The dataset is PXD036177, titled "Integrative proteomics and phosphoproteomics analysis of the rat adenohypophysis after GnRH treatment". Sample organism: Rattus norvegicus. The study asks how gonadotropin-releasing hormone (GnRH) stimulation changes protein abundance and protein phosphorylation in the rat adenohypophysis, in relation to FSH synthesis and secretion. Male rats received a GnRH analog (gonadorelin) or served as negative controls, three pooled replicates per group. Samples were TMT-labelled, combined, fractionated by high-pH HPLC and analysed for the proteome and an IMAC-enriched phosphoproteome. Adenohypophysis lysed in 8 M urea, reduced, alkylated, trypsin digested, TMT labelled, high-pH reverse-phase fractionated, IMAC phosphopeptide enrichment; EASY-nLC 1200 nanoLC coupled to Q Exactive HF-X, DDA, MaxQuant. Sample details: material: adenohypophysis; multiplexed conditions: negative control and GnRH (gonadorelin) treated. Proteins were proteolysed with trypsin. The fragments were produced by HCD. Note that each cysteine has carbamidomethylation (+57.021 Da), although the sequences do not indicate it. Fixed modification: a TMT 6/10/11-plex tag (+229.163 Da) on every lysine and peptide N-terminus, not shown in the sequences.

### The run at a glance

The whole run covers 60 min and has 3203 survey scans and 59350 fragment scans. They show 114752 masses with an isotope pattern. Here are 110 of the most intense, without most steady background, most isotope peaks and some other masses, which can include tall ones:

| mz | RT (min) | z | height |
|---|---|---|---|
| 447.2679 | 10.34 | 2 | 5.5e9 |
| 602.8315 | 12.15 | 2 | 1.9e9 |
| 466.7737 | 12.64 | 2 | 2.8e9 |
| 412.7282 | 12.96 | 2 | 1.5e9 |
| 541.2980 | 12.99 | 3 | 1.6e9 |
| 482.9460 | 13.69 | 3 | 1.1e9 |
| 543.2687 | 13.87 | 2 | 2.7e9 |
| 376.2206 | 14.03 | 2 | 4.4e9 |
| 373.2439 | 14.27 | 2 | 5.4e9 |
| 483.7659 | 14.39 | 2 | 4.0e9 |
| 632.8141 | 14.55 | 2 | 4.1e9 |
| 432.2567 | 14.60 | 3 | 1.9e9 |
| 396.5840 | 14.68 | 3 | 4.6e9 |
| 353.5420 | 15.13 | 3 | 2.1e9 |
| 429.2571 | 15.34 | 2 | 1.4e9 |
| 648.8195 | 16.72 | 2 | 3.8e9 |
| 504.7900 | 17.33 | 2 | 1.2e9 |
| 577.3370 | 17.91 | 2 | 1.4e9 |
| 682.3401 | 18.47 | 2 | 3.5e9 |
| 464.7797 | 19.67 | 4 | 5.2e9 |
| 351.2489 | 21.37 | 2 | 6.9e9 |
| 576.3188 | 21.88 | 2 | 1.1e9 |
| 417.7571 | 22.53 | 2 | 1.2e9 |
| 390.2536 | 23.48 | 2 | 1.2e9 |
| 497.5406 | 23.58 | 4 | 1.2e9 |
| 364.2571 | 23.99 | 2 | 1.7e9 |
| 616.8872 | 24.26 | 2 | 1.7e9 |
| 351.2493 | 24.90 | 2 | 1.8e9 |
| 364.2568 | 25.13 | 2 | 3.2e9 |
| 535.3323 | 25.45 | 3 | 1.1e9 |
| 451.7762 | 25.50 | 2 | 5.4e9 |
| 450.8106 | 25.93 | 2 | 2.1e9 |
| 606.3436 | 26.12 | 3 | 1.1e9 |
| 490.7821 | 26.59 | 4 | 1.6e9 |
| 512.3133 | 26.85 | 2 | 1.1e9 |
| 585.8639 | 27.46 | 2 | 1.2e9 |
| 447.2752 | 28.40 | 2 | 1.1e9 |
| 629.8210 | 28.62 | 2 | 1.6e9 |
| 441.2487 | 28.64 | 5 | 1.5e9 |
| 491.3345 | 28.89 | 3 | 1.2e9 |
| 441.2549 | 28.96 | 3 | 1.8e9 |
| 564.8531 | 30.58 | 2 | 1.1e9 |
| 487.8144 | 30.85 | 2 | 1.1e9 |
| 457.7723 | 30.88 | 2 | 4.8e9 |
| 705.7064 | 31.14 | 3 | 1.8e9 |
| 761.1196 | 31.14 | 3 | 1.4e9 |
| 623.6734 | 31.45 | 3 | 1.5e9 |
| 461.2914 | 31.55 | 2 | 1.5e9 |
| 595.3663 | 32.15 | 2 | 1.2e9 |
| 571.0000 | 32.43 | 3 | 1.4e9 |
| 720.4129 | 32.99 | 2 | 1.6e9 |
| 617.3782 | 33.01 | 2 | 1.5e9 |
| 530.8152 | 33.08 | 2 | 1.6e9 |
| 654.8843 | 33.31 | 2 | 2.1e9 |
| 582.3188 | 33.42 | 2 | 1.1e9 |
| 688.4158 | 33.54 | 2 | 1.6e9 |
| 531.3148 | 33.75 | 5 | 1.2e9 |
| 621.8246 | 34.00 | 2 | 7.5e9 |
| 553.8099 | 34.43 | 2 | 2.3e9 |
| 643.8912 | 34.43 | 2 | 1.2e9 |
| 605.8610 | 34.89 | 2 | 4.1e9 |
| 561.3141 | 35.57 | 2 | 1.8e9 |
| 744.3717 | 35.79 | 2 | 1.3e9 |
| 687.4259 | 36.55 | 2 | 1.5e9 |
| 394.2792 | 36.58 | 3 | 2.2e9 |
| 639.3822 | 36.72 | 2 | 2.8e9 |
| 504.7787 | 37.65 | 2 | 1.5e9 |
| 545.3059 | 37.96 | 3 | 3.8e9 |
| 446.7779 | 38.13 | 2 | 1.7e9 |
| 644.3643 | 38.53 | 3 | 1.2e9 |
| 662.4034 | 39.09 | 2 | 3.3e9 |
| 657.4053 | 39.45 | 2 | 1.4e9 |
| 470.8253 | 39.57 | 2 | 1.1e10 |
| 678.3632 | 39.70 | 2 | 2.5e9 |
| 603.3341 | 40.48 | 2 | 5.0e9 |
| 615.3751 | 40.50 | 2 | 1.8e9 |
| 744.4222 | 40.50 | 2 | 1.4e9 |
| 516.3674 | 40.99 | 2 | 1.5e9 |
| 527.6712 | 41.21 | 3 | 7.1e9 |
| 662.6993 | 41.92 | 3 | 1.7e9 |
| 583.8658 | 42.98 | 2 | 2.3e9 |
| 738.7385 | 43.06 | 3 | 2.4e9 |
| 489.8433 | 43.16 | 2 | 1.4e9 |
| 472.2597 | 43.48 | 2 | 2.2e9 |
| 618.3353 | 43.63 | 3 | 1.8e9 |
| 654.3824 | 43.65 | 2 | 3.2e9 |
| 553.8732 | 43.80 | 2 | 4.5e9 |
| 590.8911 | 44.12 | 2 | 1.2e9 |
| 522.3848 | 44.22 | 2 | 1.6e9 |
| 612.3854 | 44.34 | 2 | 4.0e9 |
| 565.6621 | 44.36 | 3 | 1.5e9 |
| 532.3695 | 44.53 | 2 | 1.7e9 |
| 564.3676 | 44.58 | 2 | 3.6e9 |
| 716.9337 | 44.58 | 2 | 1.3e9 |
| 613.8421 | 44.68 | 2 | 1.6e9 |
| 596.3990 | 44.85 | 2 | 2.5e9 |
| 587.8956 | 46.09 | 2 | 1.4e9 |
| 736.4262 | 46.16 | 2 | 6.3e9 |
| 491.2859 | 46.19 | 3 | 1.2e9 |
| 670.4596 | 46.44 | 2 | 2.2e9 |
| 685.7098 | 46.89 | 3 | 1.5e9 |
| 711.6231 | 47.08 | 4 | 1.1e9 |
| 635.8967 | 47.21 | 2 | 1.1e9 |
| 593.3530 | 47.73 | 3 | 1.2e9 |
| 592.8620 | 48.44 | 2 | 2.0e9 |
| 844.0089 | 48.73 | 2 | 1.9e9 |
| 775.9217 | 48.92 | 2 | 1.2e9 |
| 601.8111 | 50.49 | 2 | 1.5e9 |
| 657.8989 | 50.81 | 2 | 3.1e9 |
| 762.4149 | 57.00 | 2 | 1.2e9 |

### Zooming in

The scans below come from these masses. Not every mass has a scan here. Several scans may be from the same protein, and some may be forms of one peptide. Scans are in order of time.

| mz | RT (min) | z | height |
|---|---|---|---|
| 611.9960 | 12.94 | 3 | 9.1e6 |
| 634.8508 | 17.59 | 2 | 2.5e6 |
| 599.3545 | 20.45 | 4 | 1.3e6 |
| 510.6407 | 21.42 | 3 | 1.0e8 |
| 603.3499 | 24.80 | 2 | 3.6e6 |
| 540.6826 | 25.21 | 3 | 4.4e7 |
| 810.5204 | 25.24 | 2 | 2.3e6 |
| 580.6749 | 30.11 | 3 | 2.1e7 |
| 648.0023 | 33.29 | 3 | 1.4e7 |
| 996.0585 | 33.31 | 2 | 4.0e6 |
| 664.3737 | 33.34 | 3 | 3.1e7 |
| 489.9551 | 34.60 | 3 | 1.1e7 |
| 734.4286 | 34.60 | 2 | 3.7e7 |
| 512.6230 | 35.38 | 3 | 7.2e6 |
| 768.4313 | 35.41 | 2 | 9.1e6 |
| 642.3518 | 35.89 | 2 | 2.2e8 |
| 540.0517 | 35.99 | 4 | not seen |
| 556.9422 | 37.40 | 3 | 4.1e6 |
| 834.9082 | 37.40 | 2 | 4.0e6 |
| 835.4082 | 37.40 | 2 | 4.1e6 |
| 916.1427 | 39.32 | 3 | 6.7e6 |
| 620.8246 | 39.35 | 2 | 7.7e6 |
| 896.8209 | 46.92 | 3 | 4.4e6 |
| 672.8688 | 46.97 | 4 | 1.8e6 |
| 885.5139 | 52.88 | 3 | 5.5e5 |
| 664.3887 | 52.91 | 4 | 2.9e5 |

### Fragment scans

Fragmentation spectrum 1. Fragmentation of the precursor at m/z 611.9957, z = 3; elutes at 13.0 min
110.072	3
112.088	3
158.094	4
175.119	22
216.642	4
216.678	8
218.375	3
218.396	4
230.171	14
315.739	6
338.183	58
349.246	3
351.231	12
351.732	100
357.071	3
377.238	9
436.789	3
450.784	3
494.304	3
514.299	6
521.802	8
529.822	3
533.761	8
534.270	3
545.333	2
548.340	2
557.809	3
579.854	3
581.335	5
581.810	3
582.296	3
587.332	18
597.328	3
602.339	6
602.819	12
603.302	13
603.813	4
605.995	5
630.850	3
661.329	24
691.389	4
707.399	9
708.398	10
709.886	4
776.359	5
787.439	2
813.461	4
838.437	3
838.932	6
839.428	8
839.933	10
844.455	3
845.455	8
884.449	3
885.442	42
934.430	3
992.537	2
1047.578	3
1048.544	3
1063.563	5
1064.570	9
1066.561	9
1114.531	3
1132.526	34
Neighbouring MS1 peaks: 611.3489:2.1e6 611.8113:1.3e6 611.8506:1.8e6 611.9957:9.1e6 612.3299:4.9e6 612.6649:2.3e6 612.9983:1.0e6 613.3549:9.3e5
Assignment: KDPTSAN[+0.9840]STGPSGR, probability 99%
Protein: G protein-regulated inducer of neurite outgrowth 1 (Gprin1, A0A8I6AJM0)
Identified fragments:
* 112.088 = R-NH3 immonium
* 158.094 = y1-NH3
* 175.119 = y1
* 230.171 = intact tag
* 351.732 = b2++
* 450.784 = b4++
* 494.304 = b5++
* 529.822 = b6++
* 587.332 = b7++
* 605.995 = prec-H2O+++
* 630.850 = b8++
* 661.329 = y7
* 709.886 = b10++
* 776.359 = y8
* 934.430 = y10
* 1114.531 = y12-H2O
* 1132.526 = y12

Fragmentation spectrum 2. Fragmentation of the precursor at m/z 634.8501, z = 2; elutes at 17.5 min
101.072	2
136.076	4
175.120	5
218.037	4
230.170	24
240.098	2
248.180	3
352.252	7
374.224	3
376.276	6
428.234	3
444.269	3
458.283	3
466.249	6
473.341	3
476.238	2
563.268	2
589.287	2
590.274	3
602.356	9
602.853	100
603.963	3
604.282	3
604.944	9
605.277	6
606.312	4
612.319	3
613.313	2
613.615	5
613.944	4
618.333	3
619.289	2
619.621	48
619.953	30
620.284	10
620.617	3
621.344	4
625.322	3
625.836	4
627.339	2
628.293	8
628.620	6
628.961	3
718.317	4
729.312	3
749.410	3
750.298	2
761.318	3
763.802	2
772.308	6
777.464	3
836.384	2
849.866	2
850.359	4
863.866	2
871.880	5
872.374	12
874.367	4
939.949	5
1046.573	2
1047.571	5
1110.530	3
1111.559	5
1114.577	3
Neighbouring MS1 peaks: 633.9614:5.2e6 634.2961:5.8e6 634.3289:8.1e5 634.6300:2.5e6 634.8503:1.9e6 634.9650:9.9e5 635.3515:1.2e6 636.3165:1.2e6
Assignment: M[+15.9949]DSNSLK, probability 90%
Protein: G protein-regulated inducer of neurite outgrowth 1 (Gprin1, A0A8I6AJM0)
Identified fragments:
* 230.170 = intact tag
* 376.276 = y1
* 428.234 = b2-CH4SO
* 602.853 = prec-CH4SO++
* 625.836 = prec-H2O++
* 777.464 = y5

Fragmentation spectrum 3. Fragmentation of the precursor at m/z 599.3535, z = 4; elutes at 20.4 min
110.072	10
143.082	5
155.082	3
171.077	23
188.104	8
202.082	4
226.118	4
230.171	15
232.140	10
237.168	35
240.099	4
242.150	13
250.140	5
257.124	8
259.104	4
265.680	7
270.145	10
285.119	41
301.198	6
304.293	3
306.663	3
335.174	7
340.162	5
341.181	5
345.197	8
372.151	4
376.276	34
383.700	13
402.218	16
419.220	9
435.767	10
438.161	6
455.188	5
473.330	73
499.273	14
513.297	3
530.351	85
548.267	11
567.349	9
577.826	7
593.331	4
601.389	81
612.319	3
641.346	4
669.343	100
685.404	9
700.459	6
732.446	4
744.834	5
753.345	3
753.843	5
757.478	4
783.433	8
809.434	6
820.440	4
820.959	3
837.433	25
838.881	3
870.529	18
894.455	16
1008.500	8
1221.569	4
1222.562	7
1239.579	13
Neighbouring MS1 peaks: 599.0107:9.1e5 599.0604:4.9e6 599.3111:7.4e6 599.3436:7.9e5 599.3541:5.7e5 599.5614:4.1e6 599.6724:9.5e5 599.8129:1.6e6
Assignment: DGGGDYQSRGLVKAPGK isolated at M+2, probability 35%
Protein: non-specific serine/threonine protein kinase (Mink1, A0A0G2JV77), if the peptide is right
Identified fragments:
* 226.118 = int. APG
* 230.171 = intact tag
* 265.680 = y3++
* 301.198 = y4++
* 345.197 = b1
* 376.276 = y1
* 402.218 = b2
* 530.351 = y3
* 601.389 = y4
* 1222.562 = b10

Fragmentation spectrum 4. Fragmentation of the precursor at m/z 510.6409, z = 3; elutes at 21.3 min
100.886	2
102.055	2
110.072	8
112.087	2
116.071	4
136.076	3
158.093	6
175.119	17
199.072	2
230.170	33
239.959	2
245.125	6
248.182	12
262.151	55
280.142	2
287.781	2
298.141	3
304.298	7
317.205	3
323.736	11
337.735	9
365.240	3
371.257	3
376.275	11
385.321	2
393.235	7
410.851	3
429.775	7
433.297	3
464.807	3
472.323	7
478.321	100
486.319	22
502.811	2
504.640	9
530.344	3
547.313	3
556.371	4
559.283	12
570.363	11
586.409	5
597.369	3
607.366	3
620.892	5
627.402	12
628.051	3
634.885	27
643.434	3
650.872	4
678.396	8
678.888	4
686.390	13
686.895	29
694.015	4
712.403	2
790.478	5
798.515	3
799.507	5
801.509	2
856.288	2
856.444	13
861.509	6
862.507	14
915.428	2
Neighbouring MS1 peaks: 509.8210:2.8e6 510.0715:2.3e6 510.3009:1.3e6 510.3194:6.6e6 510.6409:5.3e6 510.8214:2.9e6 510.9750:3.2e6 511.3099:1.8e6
Assignment: SKPSLPAESR, probability 99%
Protein: Serine and arginine rich splicing factor 4 (Srsf4, G3V798)
Identified fragments:
* 102.055 = E immonium
* 112.087 = R-NH3 immonium
* 158.093 = y1-NH3
* 175.119 = y1
* 230.170 = intact tag
* 245.125 = y2-NH3
* 262.151 = y2
* 280.142 = y5++
* 298.141 = int. PAE
* 317.205 = b1
* 337.735 = b2++
* 429.775 = b4++
* 486.319 = b5++
* 504.640 = prec-H2O+++
* 559.283 = y5
* 570.363 = b7++
* 607.366 = y9++
* 634.885 = b8++
* 678.396 = b9++
* 856.444 = y8

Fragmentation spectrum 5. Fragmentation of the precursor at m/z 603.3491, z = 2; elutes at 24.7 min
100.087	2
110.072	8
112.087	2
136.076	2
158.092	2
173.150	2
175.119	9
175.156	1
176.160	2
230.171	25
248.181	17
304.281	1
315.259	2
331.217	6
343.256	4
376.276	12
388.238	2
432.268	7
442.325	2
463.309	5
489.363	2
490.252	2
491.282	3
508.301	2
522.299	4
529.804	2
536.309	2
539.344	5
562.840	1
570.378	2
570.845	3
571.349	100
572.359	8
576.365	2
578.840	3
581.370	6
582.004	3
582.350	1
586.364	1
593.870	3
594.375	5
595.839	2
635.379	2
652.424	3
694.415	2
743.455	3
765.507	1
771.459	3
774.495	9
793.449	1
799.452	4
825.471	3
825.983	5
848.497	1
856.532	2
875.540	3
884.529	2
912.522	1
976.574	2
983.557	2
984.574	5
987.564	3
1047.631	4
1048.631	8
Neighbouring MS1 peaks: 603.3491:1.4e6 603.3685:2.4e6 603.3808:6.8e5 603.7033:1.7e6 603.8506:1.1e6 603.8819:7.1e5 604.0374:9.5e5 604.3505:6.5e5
Assignment: LVQSNLM[+15.9949]R, probability 90%
Protein: Conserved oligomeric Golgi complex subunit 4 (Cog4, A6IZ72)
Identified fragments:
* 112.087 = R-NH3 immonium
* 158.092 = y1-NH3
* 175.119 = y1
* 230.171 = intact tag
* 315.259 = a1
* 343.256 = b1
* 442.325 = b2
* 570.378 = b3
* 571.349 = prec-CH4SO++
* 771.459 = b5
* 884.529 = b6

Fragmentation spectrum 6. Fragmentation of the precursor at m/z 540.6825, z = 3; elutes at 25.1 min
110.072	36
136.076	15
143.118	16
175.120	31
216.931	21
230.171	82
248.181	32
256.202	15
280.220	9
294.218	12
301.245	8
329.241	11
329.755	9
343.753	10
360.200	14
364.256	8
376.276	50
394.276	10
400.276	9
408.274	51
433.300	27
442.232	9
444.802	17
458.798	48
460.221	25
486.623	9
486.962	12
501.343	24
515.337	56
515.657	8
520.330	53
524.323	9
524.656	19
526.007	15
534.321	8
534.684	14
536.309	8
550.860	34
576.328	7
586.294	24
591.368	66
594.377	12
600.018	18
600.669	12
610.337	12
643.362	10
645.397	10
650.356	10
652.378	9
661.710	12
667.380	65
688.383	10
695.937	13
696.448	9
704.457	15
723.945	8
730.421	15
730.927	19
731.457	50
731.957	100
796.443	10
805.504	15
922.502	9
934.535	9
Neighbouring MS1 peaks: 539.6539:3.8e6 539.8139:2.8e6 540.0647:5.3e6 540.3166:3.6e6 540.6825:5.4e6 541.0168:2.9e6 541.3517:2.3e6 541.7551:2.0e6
Assignment: KVETIASGK, probability 99%
Protein: G protein-regulated inducer of neurite outgrowth 1 (Gprin1, A0A8I6AJM0)
Identified fragments:
* 230.171 = intact tag
* 294.218 = b1++
* 343.753 = b2++
* 376.276 = y1
* 408.274 = b3++
* 433.300 = y2
* 458.798 = b4++
* 515.337 = b5++
* 520.330 = y3
* 534.684 = prec-H2O+++
* 550.860 = b6++
* 591.368 = y4
* 594.377 = b7++
* 704.457 = y5
* 805.504 = y6
* 934.535 = y7

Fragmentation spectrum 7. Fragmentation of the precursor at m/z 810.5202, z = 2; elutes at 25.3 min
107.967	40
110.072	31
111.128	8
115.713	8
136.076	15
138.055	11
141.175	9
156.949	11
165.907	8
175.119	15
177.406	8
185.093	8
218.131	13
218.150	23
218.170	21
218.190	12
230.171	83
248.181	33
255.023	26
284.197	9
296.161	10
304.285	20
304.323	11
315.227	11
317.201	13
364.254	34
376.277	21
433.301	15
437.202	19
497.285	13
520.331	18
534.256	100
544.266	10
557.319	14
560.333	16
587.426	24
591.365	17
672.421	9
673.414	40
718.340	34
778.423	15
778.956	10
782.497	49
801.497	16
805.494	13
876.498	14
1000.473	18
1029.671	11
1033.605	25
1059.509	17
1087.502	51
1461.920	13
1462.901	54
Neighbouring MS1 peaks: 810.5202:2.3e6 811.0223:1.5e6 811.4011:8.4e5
Same neutral mass as scan 6, in a different charge state and at about the same time. The peaks in common include that scan's y1, y2, y3, y4 and y6.
Assignment: KVETIASGK, probability 90%
Protein: G protein-regulated inducer of neurite outgrowth 1 (Gprin1, A0A8I6AJM0)
Identified fragments:
* 230.171 = intact tag
* 376.277 = y1
* 433.301 = y2
* 520.331 = y3
* 587.426 = b1
* 591.365 = y4
* 805.494 = y6
* 1029.671 = b5
* 1033.605 = y8

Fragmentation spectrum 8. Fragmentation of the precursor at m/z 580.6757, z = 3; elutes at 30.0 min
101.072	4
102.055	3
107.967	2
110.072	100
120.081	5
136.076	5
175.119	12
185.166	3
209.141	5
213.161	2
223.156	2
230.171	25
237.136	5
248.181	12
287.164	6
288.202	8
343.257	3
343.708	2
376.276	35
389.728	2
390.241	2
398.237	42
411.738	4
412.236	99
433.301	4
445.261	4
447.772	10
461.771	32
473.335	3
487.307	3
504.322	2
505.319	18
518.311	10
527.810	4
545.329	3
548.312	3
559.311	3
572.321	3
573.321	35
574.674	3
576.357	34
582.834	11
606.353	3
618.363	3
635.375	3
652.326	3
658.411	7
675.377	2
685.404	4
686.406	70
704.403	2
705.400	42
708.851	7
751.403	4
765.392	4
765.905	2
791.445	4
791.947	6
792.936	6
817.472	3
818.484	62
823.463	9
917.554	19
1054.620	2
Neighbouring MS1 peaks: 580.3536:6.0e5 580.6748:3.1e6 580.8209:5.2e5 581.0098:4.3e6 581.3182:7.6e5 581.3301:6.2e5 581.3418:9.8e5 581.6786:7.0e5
Assignment: SQQLHVLEAEK, probability 99%
Protein: RCG51764, isoform CRA_e (rCG_51764, A6K3C3)
Identified fragments:
* 101.072 = Q immonium
* 102.055 = E immonium
* 110.072 = H immonium
* 185.166 = int. VL-CO
* 209.141 = int. HV-CO
* 213.161 = int. VL
* 230.171 = intact tag
* 237.136 = int. HV
* 376.276 = y1
* 412.236 = b5++
* 445.261 = b2
* 461.771 = b6++
* 487.307 = y2-H2O
* 505.319 = y2
* 518.311 = b7++
* 527.810 = y7++
* 545.329 = a3
* 573.321 = b3
* 574.674 = prec-H2O+++
* 576.357 = y3
* 582.834 = b8++
* 658.411 = a4
* 686.406 = b4
* 705.400 = y4
* 818.484 = y5
* 823.463 = b5
* 917.554 = y6
* 1054.620 = y7

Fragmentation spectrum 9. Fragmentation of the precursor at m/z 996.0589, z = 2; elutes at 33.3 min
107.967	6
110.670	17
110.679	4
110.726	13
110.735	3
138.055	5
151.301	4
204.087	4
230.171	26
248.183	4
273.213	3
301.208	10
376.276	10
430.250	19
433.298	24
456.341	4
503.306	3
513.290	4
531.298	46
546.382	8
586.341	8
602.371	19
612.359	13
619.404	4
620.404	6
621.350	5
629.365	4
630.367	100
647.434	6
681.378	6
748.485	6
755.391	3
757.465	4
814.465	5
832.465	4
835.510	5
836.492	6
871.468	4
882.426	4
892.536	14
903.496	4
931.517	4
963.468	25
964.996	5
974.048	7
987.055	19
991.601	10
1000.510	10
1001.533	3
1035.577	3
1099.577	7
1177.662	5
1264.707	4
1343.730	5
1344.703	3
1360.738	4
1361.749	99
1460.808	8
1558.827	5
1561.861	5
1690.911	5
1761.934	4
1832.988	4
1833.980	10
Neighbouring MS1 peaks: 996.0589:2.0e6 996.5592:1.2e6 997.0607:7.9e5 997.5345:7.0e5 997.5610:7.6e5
Assignment: AETVPSGEVGSTTLGK, probability 99%
Protein: G protein-regulated inducer of neurite outgrowth 1 (Gprin1, A0A8I6AJM0)
Identified fragments:
* 230.171 = intact tag
* 273.213 = a1
* 301.208 = b1
* 376.276 = y1
* 430.250 = b2
* 433.298 = y2
* 503.306 = a3
* 513.290 = b3-H2O
* 531.298 = b3
* 546.382 = y3
* 602.371 = a4
* 612.359 = b4-H2O
* 630.367 = b4
* 647.434 = y4
* 681.378 = y12++
* 748.485 = y5
* 835.510 = y6
* 871.468 = b7
* 892.536 = y7
* 987.055 = prec-H2O++
* 991.601 = y8
* 1000.510 = b8
* 1099.577 = b9
* 1177.662 = y10
* 1264.707 = y11
* 1343.730 = y12-H2O
* 1344.703 = b12
* 1361.749 = y12
* 1460.808 = y13
* 1558.827 = b14
* 1561.861 = y14
* 1690.911 = y15

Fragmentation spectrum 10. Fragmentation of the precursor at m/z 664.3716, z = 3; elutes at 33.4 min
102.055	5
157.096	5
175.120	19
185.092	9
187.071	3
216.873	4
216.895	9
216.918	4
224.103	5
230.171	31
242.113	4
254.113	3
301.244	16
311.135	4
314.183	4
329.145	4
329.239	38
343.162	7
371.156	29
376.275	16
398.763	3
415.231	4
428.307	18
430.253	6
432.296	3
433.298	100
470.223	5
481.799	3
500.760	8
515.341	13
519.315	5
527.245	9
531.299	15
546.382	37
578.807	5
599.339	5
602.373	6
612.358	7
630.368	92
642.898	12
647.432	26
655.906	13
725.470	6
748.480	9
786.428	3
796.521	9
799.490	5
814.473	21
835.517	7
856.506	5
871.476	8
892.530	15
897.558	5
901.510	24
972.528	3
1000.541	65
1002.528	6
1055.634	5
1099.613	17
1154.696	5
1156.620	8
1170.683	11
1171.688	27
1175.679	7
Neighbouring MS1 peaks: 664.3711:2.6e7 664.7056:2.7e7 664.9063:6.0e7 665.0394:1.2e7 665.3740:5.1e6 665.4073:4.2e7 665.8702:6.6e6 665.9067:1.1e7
The same neutral mass as scan 9, in a different charge state and at about the same time. The peaks in common include that scan's b7, y1, y2, y3, y4, y5, y6 and y7.
Assignment: AETVPSGEVGSTTLGK, probability 90%
Protein: G protein-regulated inducer of neurite outgrowth 1 (Gprin1, A0A8I6AJM0)
Identified fragments:
* 102.055 = E immonium
* 224.103 = int. PSG-H2O
* 230.171 = intact tag
* 242.113 = int. PSG
* 343.162 = int. GEVG
* 371.156 = int. PSGE
* 376.275 = y1
* 430.253 = b2
* 433.298 = y2
* 470.223 = int. PSGEV
* 527.245 = int. PSGEVG
* 531.299 = b3
* 546.382 = y3
* 602.373 = a4
* 612.358 = b4-H2O
* 630.368 = b4
* 647.432 = y4
* 748.480 = y5
* 835.517 = y6
* 871.476 = b7
* 892.530 = y7
* 1156.620 = b10

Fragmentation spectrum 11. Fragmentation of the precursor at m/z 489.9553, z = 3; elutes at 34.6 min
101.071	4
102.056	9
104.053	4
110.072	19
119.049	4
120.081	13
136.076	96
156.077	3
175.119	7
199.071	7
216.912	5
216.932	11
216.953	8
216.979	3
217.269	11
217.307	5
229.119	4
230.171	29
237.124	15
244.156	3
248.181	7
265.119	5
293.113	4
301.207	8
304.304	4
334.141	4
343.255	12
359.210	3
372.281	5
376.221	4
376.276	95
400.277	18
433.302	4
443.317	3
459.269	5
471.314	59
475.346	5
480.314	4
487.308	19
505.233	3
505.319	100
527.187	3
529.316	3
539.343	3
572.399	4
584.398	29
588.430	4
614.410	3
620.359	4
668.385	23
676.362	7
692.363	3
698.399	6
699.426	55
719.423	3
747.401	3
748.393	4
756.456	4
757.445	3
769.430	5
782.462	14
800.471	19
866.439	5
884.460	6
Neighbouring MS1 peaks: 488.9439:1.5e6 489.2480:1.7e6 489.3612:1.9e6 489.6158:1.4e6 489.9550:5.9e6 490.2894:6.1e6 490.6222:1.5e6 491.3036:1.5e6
Assignment: AVALDTYEK, probability 99%
Protein: Conserved oligomeric Golgi complex subunit 4 (Cog4, A6IZ72)
Identified fragments:
* 102.056 = E immonium
* 136.076 = Y immonium
* 229.119 = int. LD
* 230.171 = intact tag
* 237.124 = int. TY-CO
* 244.156 = y2-H2O++
* 265.119 = int. TY
* 293.113 = int. YE
* 301.207 = b1
* 372.281 = a2
* 376.276 = y1
* 400.277 = b2
* 443.317 = a3
* 471.314 = b3
* 487.308 = y2-H2O
* 505.319 = y2
* 584.398 = b4
* 668.385 = y3
* 699.426 = b5
* 769.430 = y4
* 782.462 = b6-H2O
* 800.471 = b6
* 866.439 = y5-H2O
* 884.460 = y5

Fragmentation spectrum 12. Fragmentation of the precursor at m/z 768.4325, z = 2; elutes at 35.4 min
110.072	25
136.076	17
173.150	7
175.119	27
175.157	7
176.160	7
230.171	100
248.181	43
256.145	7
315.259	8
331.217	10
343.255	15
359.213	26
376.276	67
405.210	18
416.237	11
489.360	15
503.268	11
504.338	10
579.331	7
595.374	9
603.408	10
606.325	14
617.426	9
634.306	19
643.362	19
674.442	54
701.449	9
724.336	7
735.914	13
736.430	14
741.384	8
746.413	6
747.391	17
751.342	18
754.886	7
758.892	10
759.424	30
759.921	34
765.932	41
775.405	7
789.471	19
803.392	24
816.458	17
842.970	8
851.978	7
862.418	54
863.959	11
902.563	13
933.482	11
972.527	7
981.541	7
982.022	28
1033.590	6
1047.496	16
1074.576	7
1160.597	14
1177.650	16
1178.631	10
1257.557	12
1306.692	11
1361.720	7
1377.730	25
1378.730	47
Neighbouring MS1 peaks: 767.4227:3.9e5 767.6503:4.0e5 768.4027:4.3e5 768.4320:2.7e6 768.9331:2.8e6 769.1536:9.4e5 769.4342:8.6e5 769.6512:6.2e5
Assignment: EGSMIDANLK, probability 99%
Protein: Conserved oligomeric Golgi complex subunit 4 (Cog4, A6IZ72)
Identified fragments:
* 230.171 = intact tag
* 331.217 = a1
* 359.213 = b1
* 376.276 = y1
* 416.237 = b2
* 489.360 = y2
* 503.268 = b3
* 603.408 = y3
* 634.306 = b4
* 674.442 = y4
* 747.391 = b5
* 759.424 = prec-H2O++
* 759.921 = prec-NH3++
* 789.471 = y5
* 862.418 = b6
* 902.563 = y6
* 1033.590 = y7
* 1047.496 = b8
* 1160.597 = b9
* 1177.650 = y9

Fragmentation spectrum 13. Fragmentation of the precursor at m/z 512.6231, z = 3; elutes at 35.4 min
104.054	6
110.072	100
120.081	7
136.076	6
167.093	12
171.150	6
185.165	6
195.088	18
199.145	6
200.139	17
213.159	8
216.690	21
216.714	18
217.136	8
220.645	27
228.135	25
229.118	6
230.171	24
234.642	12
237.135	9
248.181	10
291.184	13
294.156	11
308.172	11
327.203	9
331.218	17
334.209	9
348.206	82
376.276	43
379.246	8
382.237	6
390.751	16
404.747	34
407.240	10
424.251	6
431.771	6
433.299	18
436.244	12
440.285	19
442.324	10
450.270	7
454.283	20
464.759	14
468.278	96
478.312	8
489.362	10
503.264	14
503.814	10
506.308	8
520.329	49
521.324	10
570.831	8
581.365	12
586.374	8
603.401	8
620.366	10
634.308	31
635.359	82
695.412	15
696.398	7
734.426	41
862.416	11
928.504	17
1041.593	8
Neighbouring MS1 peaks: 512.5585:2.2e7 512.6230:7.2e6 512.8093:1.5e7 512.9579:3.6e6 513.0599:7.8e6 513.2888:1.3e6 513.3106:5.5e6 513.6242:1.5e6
Same neutral mass as scan 12, at another charge and at about the same time. The peaks in common include scan 12's b3, b4, b6, y1, y2 and y3.
Assignment: EGSMIDANLK, probability 90%
Protein: Conserved oligomeric Golgi complex subunit 4 (Cog4, A6IZ72)
Identified fragments:
* 104.054 = M immonium
* 230.171 = intact tag
* 331.218 = a1
* 376.276 = y1
* 489.362 = y2
* 503.264 = b3
* 586.374 = y3-NH3
* 603.401 = y3
* 634.308 = b4
* 862.416 = b6

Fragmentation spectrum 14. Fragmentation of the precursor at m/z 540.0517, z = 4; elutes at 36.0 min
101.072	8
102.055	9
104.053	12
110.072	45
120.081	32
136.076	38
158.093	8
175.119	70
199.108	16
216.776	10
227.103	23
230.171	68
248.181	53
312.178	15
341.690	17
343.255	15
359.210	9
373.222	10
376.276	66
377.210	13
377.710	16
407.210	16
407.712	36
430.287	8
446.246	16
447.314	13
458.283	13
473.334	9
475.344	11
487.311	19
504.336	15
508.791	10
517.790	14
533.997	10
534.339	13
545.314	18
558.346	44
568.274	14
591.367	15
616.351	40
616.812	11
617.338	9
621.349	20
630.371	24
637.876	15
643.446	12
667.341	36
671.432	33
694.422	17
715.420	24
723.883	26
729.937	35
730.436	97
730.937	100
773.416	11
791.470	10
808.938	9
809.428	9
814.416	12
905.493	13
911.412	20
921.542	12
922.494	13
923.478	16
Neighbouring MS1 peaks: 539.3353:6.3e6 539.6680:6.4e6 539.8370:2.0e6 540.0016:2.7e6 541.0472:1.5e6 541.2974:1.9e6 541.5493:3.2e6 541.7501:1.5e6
Assignment: SIGALPEPEPSASTSQK, probability 99%
Protein: G protein-regulated inducer of neurite outgrowth 1 (Gprin1, A0A8I6AJM0)
Identified fragments:
* 101.072 = Q immonium
* 102.055 = E immonium
* 230.171 = intact tag
* 376.276 = y1
* 430.287 = b2
* 487.311 = b3
* 504.336 = y2
* 517.790 = y8++
* 558.346 = b4
* 591.367 = y3
* 671.432 = b5

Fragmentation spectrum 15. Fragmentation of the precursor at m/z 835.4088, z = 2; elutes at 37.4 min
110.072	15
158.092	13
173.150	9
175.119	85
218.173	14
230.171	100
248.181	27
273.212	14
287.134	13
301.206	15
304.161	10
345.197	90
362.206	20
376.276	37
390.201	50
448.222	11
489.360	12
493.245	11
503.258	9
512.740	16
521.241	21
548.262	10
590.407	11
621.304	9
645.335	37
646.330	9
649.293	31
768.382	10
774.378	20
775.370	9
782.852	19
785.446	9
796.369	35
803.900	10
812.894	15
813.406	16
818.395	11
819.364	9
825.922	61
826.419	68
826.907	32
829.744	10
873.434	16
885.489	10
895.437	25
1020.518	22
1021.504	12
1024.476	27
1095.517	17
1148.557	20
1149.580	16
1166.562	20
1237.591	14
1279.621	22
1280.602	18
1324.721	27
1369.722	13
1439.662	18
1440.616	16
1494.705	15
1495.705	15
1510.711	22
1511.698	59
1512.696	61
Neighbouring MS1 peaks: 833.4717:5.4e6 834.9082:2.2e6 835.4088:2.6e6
Assignment: CMQFVEAAAQER isolated at M+1, probability 99%
Protein: RCG51764, isoform CRA_e (rCG_51764, A6K3C3)
Identified fragments:
* 158.092 = y1-NH3
* 175.119 = y1
* 230.171 = intact tag
* 287.134 = y2-NH3
* 304.161 = y2
* 362.206 = a1
* 390.201 = b1
* 493.245 = a2
* 503.258 = y4
* 521.241 = b2
* 621.304 = a3
* 645.335 = y6
* 649.293 = b3
* 774.378 = y7
* 796.369 = b4
* 873.434 = y8
* 895.437 = b5
* 1020.518 = y9
* 1024.476 = b6
* 1095.517 = b7
* 1148.557 = y10
* 1166.562 = b8
* 1237.591 = b9
* 1279.621 = y11
* 1494.705 = b11
* 1495.705 = b11 isotope

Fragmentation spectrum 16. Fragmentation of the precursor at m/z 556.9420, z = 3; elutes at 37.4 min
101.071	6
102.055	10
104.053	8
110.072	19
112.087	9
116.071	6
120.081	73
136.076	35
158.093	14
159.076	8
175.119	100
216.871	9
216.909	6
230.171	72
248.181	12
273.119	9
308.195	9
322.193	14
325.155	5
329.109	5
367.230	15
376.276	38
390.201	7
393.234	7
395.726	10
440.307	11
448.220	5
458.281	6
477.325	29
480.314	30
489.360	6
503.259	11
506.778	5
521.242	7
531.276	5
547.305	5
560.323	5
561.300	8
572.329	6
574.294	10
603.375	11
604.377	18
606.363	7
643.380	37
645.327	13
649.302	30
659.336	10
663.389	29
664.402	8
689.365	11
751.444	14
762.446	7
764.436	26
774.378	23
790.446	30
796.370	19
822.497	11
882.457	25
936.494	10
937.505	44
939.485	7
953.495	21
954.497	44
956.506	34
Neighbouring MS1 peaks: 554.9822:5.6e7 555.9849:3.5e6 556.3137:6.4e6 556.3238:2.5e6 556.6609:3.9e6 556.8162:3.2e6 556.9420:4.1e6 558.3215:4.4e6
Assignment: CMQFVEAAAQER, probability 99%
Protein: RCG51764, isoform CRA_e (rCG_51764, A6K3C3)
Identified fragments:
* 101.071 = Q immonium
* 102.055 = E immonium
* 104.053 = M immonium
* 112.087 = R-NH3 immonium
* 120.081 = F immonium
* 158.093 = y1-NH3
* 175.119 = y1
* 230.171 = intact tag
* 390.201 = b1
* 503.259 = y4
* 521.242 = b2
* 574.294 = y5
* 645.327 = y6
* 649.302 = b3
* 774.378 = y7
* 796.370 = b4
Probably mixed in: HIYFITGETK [z=3] - y1 376.276, y2 477.325, b2 480.314, y3 606.363, b3 643.380, y4 663.389, y5 764.436, b4 790.446

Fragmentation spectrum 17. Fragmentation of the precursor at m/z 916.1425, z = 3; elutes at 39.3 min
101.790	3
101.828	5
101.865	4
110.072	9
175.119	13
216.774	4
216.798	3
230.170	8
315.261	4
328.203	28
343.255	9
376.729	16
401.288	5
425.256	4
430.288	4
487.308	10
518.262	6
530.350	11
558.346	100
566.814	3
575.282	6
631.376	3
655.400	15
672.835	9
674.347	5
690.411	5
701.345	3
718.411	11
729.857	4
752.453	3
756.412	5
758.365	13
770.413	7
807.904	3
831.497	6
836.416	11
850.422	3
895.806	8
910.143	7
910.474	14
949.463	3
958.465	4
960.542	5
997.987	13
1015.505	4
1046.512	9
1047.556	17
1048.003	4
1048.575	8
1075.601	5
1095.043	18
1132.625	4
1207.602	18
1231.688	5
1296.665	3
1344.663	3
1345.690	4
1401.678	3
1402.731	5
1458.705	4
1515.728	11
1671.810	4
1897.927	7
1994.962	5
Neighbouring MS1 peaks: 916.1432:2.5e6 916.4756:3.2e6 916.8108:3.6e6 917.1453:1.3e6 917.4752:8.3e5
Assignment: LSGAPPPPEGVGGGHCSEISTELIR, probability 99%
Protein: Conserved oligomeric Golgi complex subunit 4 (Cog4, A6IZ72)
Identified fragments:
* 110.072 = H immonium
* 175.119 = y1
* 230.170 = intact tag
* 315.261 = a1
* 343.255 = b1
* 401.288 = y3
* 430.288 = b2
* 487.308 = b3
* 518.262 = int. PPPPE
* 530.350 = a4
* 558.346 = b4
* 575.282 = int. PPPPEG
* 631.376 = y5
* 655.400 = b5
* 672.835 = y11++
* 701.345 = y12++
* 718.411 = y6
* 729.857 = y13++
* 752.453 = b6
* 758.365 = y14++
* 770.413 = b15++
* 807.904 = y15++
* 831.497 = y7
* 836.416 = y16++
* 850.422 = b16++
* 910.143 = prec-H2O+++
* 910.474 = prec-NH3+++
* 949.463 = y18++
* 958.465 = b18++
* 960.542 = y8
* 997.987 = y19++
* 1046.512 = y20++
* 1075.601 = b9
* 1095.043 = y21++
* 1132.625 = b10
* 1207.602 = y10
* 1231.688 = b11
* 1344.663 = y11
* 1401.678 = y12
* 1458.705 = y13
* 1515.728 = y14
* 1671.810 = y16
* 1897.927 = y18
* 1994.962 = y19

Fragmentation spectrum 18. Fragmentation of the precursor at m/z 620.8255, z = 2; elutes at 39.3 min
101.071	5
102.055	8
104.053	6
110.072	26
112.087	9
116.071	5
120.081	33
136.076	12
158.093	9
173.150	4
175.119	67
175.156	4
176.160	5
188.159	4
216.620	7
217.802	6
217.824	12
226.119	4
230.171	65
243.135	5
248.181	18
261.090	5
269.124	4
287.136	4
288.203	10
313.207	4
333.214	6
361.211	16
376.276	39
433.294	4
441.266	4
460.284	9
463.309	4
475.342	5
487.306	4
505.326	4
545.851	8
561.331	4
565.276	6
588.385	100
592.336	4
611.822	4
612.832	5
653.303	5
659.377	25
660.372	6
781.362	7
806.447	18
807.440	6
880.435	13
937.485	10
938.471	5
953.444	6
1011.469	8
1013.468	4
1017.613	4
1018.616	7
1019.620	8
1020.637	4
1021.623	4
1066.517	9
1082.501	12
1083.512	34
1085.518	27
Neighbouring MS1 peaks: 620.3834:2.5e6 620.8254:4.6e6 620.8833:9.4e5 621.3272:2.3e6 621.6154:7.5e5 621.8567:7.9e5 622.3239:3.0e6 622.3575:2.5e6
Assignment: MVQAFMER, probability 99%
Protein: RCG51764, isoform CRA_e (rCG_51764, A6K3C3)
Identified fragments:
* 101.071 = Q immonium
* 102.055 = E immonium
* 104.053 = M immonium
* 112.087 = R-NH3 immonium
* 120.081 = F immonium
* 158.093 = y1-NH3
* 175.119 = y1
* 230.171 = intact tag
* 287.136 = y2-NH3
* 333.214 = a1
* 361.211 = b1
* 460.284 = b2
* 611.822 = prec-H2O++
* 653.303 = y5
* 659.377 = b4
* 781.362 = y6
* 806.447 = b5
* 880.435 = y7
* 937.485 = b6
* 1066.517 = b7

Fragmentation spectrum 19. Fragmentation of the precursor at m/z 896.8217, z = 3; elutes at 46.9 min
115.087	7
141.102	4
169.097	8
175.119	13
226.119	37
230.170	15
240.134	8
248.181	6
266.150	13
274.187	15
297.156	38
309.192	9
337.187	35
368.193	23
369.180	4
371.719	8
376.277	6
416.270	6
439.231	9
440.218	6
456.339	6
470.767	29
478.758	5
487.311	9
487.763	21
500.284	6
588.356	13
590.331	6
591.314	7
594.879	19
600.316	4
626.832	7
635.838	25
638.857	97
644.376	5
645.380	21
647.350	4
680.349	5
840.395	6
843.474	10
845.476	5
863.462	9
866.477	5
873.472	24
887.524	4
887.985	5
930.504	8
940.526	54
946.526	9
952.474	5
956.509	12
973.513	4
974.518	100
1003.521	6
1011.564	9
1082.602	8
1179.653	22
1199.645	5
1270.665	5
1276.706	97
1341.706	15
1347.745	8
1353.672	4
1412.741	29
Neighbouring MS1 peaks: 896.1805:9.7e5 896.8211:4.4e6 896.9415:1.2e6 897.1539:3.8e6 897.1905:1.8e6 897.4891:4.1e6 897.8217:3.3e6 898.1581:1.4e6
Assignment: SVATGPMTPQAAAPPAAPPVFPEVR, probability 99%
Protein: G protein-regulated inducer of neurite outgrowth 1 (Gprin1, A0A8I6AJM0)
Identified fragments:
* 141.102 = int. AP-CO
* 169.097 = int. AP
* 175.119 = y1
* 226.119 = int. PQ
* 230.170 = intact tag
* 240.134 = int. AAP
* 266.150 = int. APP
* 274.187 = y2
* 297.156 = int. PQA
* 337.187 = int. AAPP
* 368.193 = int. PQAA
* 416.270 = b2
* 439.231 = int. PQAAA
* 470.767 = y8++
* 487.311 = b3
* 500.284 = y4
* 588.356 = b4
* 590.331 = y11++
* 638.857 = y12++
* 645.380 = b5
* 647.350 = y5
* 843.474 = y7
* 845.476 = a7
* 873.472 = b7
* 940.526 = y8
* 946.526 = a8
* 956.509 = b8-H2O
* 974.518 = b8
* 1011.564 = y9
* 1082.602 = y10
* 1179.653 = y11
* 1270.665 = b11
* 1276.706 = y12
* 1341.706 = b12
* 1347.745 = y13
* 1412.741 = b13

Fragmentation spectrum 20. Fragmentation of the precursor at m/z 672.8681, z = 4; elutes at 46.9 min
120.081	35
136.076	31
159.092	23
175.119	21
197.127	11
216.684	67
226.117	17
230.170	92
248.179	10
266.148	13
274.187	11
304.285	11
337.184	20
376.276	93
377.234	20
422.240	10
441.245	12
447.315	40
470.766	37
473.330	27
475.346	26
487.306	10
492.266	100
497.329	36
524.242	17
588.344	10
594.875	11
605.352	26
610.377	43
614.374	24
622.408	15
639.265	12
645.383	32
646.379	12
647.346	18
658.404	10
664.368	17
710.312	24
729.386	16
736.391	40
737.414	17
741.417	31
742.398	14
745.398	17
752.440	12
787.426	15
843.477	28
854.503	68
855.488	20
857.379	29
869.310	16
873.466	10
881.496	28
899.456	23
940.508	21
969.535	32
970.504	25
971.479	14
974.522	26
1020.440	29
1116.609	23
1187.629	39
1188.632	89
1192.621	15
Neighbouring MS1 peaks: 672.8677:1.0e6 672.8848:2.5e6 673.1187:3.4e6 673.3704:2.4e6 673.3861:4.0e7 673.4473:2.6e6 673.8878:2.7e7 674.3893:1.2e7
Same neutral mass as scan 19, in a different charge state and at about the same time. Recurring here: that scan's b7, b8, y1, y2, y5, y7, y8 and y8++.
Assignment: SVATGPMTPQAAAPPAAPPVFPEVR, probability 90%
Protein: G protein-regulated inducer of neurite outgrowth 1 (Gprin1, A0A8I6AJM0)
Identified fragments:
* 120.081 = F immonium
* 175.119 = y1
* 230.170 = intact tag
* 274.187 = y2
* 422.240 = y7++
* 470.766 = y8++
* 487.306 = b3
* 588.344 = b4
* 645.383 = b5
* 647.346 = y5
* 729.386 = y6-NH3
* 745.398 = y15++
* 843.477 = y7
* 873.466 = b7
* 940.508 = y8
* 974.522 = b8

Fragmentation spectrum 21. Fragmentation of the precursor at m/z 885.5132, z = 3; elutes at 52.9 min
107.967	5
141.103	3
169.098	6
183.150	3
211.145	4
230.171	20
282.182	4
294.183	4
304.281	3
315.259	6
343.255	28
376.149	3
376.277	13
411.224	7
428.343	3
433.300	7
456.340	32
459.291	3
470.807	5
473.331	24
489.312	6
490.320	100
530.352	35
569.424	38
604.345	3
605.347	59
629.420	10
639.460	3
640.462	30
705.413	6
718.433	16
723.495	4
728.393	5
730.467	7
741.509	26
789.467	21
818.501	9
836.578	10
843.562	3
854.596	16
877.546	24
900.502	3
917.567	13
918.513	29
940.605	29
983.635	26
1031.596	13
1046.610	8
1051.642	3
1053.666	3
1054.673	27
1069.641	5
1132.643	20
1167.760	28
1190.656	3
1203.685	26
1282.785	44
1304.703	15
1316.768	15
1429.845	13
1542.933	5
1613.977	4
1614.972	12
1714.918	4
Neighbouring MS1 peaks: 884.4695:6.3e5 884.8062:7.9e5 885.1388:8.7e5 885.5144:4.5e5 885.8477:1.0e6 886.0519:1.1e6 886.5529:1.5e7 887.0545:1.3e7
Assignment: LFSQLVESGNPALEPLTVGPK, probability 99%
Protein: Gametogenetin-binding protein 2 (Ggnbp2, Q6GVH5)
Identified fragments:
* 230.171 = intact tag
* 282.182 = int. PAL
* 315.259 = a1
* 343.255 = b1
* 376.277 = y1
* 411.224 = int. PALE
* 470.807 = y7++
* 473.331 = y2
* 490.320 = b2
* 530.352 = y3
* 629.420 = y4
* 705.413 = b4
* 730.467 = y5
* 818.501 = b5
* 917.567 = b6
* 940.605 = y7
* 1046.610 = b7
* 1051.642 = y8-H2O
* 1069.641 = y8
* 1190.656 = b9
* 1304.703 = b10
* 1714.918 = b14

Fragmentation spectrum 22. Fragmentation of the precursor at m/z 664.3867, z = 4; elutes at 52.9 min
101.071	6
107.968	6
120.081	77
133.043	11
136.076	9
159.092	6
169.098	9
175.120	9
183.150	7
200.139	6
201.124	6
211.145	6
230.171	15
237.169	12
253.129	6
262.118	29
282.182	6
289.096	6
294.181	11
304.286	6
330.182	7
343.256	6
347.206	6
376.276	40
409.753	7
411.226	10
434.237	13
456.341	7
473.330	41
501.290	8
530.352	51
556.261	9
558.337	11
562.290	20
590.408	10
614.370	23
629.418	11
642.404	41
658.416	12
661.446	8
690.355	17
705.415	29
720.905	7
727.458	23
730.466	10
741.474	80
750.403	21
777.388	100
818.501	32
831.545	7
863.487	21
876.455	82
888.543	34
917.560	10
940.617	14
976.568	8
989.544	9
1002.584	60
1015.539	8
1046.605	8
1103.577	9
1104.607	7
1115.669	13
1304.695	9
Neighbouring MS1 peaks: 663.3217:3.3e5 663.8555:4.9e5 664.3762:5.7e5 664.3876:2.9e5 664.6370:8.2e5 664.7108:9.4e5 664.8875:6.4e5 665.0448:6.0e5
The same neutral mass as scan 21, at another charge and at about the same time. Recurring here: that scan's b7, b10, y1, y2, y3, y4, y5 and y7.
Assignment: LFSQLVESGNPALEPLTVGPK, probability 99%
Protein: Gametogenetin-binding protein 2 (Ggnbp2, Q6GVH5)
Identified fragments:
* 101.071 = Q immonium
* 120.081 = F immonium
* 230.171 = intact tag
* 237.169 = y2++
* 282.182 = int. PAL
* 343.256 = b1
* 376.276 = y1
* 411.226 = int. PALE
* 473.330 = y2
* 530.352 = y3
* 629.418 = y4
* 705.415 = b4
* 730.466 = y5
* 818.501 = b5
* 917.560 = b6
* 940.617 = y7
* 1046.605 = b7
* 1304.695 = b10

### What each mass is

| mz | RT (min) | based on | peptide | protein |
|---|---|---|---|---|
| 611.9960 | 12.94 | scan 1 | KDPTSAN[+0.9840]STGPSGR | Gprin1 |
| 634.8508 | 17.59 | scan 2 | M[+15.9949]DSNSLK | Gprin1 |
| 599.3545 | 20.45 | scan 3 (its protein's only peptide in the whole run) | DGGGDYQSRGLVKAPGK isolated at M+2 (only a guess) | Mink1, if the peptide is right (rests on one peptide) |
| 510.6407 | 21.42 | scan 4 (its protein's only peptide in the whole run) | SKPSLPAESR | Srsf4 (rests on one peptide) |
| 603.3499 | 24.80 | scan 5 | LVQSNLM[+15.9949]R | Cog4 |
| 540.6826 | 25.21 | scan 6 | KVETIASGK | Gprin1 |
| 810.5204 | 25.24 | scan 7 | KVETIASGK | Gprin1 |
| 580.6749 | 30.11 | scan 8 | SQQLHVLEAEK | RCG51764, isoform CRA_e (A6K3C3) |
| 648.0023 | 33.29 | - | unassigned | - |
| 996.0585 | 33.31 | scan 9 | AETVPSGEVGSTTLGK | Gprin1 |
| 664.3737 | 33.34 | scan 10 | AETVPSGEVGSTTLGK | Gprin1 |
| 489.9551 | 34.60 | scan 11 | AVALDTYEK | Cog4 |
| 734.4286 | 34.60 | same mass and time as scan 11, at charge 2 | AVALDTYEK | Cog4 |
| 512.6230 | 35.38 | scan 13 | EGSMIDANLK | Cog4 |
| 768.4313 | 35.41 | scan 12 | EGSMIDANLK | Cog4 |
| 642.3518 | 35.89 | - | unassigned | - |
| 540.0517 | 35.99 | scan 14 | SIGALPEPEPSASTSQK | Gprin1 |
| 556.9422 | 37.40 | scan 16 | CMQFVEAAAQER | RCG51764, isoform CRA_e (A6K3C3) |
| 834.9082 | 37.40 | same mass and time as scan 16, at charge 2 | CMQFVEAAAQER | RCG51764, isoform CRA_e (A6K3C3) |
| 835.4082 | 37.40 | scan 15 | CMQFVEAAAQER isolated at M+1 | RCG51764, isoform CRA_e (A6K3C3) |
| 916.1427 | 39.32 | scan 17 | LSGAPPPPEGVGGGHCSEISTELIR | Cog4 |
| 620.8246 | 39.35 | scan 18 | MVQAFMER | RCG51764, isoform CRA_e (A6K3C3) |
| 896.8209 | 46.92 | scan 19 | SVATGPMTPQAAAPPAAPPVFPEVR | Gprin1 |
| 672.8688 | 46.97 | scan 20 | SVATGPMTPQAAAPPAAPPVFPEVR | Gprin1 |
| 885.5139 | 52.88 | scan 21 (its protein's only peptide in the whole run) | LFSQLVESGNPALEPLTVGPK | Ggnbp2 (rests on one peptide) |
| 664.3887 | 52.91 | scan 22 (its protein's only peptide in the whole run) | LFSQLVESGNPALEPLTVGPK | Ggnbp2 (rests on one peptide) |

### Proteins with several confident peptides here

- Scans 1, 2, 6, 7, 9, 10, 14, 19 and 20: 6 peptides of G protein-regulated inducer of neurite outgrowth 1 (Gprin1, A0A8I6AJM0). These scans cover residues 100-106, 187-195, 329-342, 478-493, 649-665 and 772-796 of its 914 residues.
- Scans 5, 11, 12, 13 and 17: 4 peptides of Conserved oligomeric Golgi complex subunit 4 (Cog4, A6IZ72). These scans cover residues 10-34, 177-186, 333-340 and 435-443 of its 785 residues.
- Scans 8, 15, 16 and 18: 3 peptides of RCG51764, isoform CRA_e (rCG_51764, A6K3C3). These scans cover residues 537-548, 577-587 and 828-835 of its 2488 residues.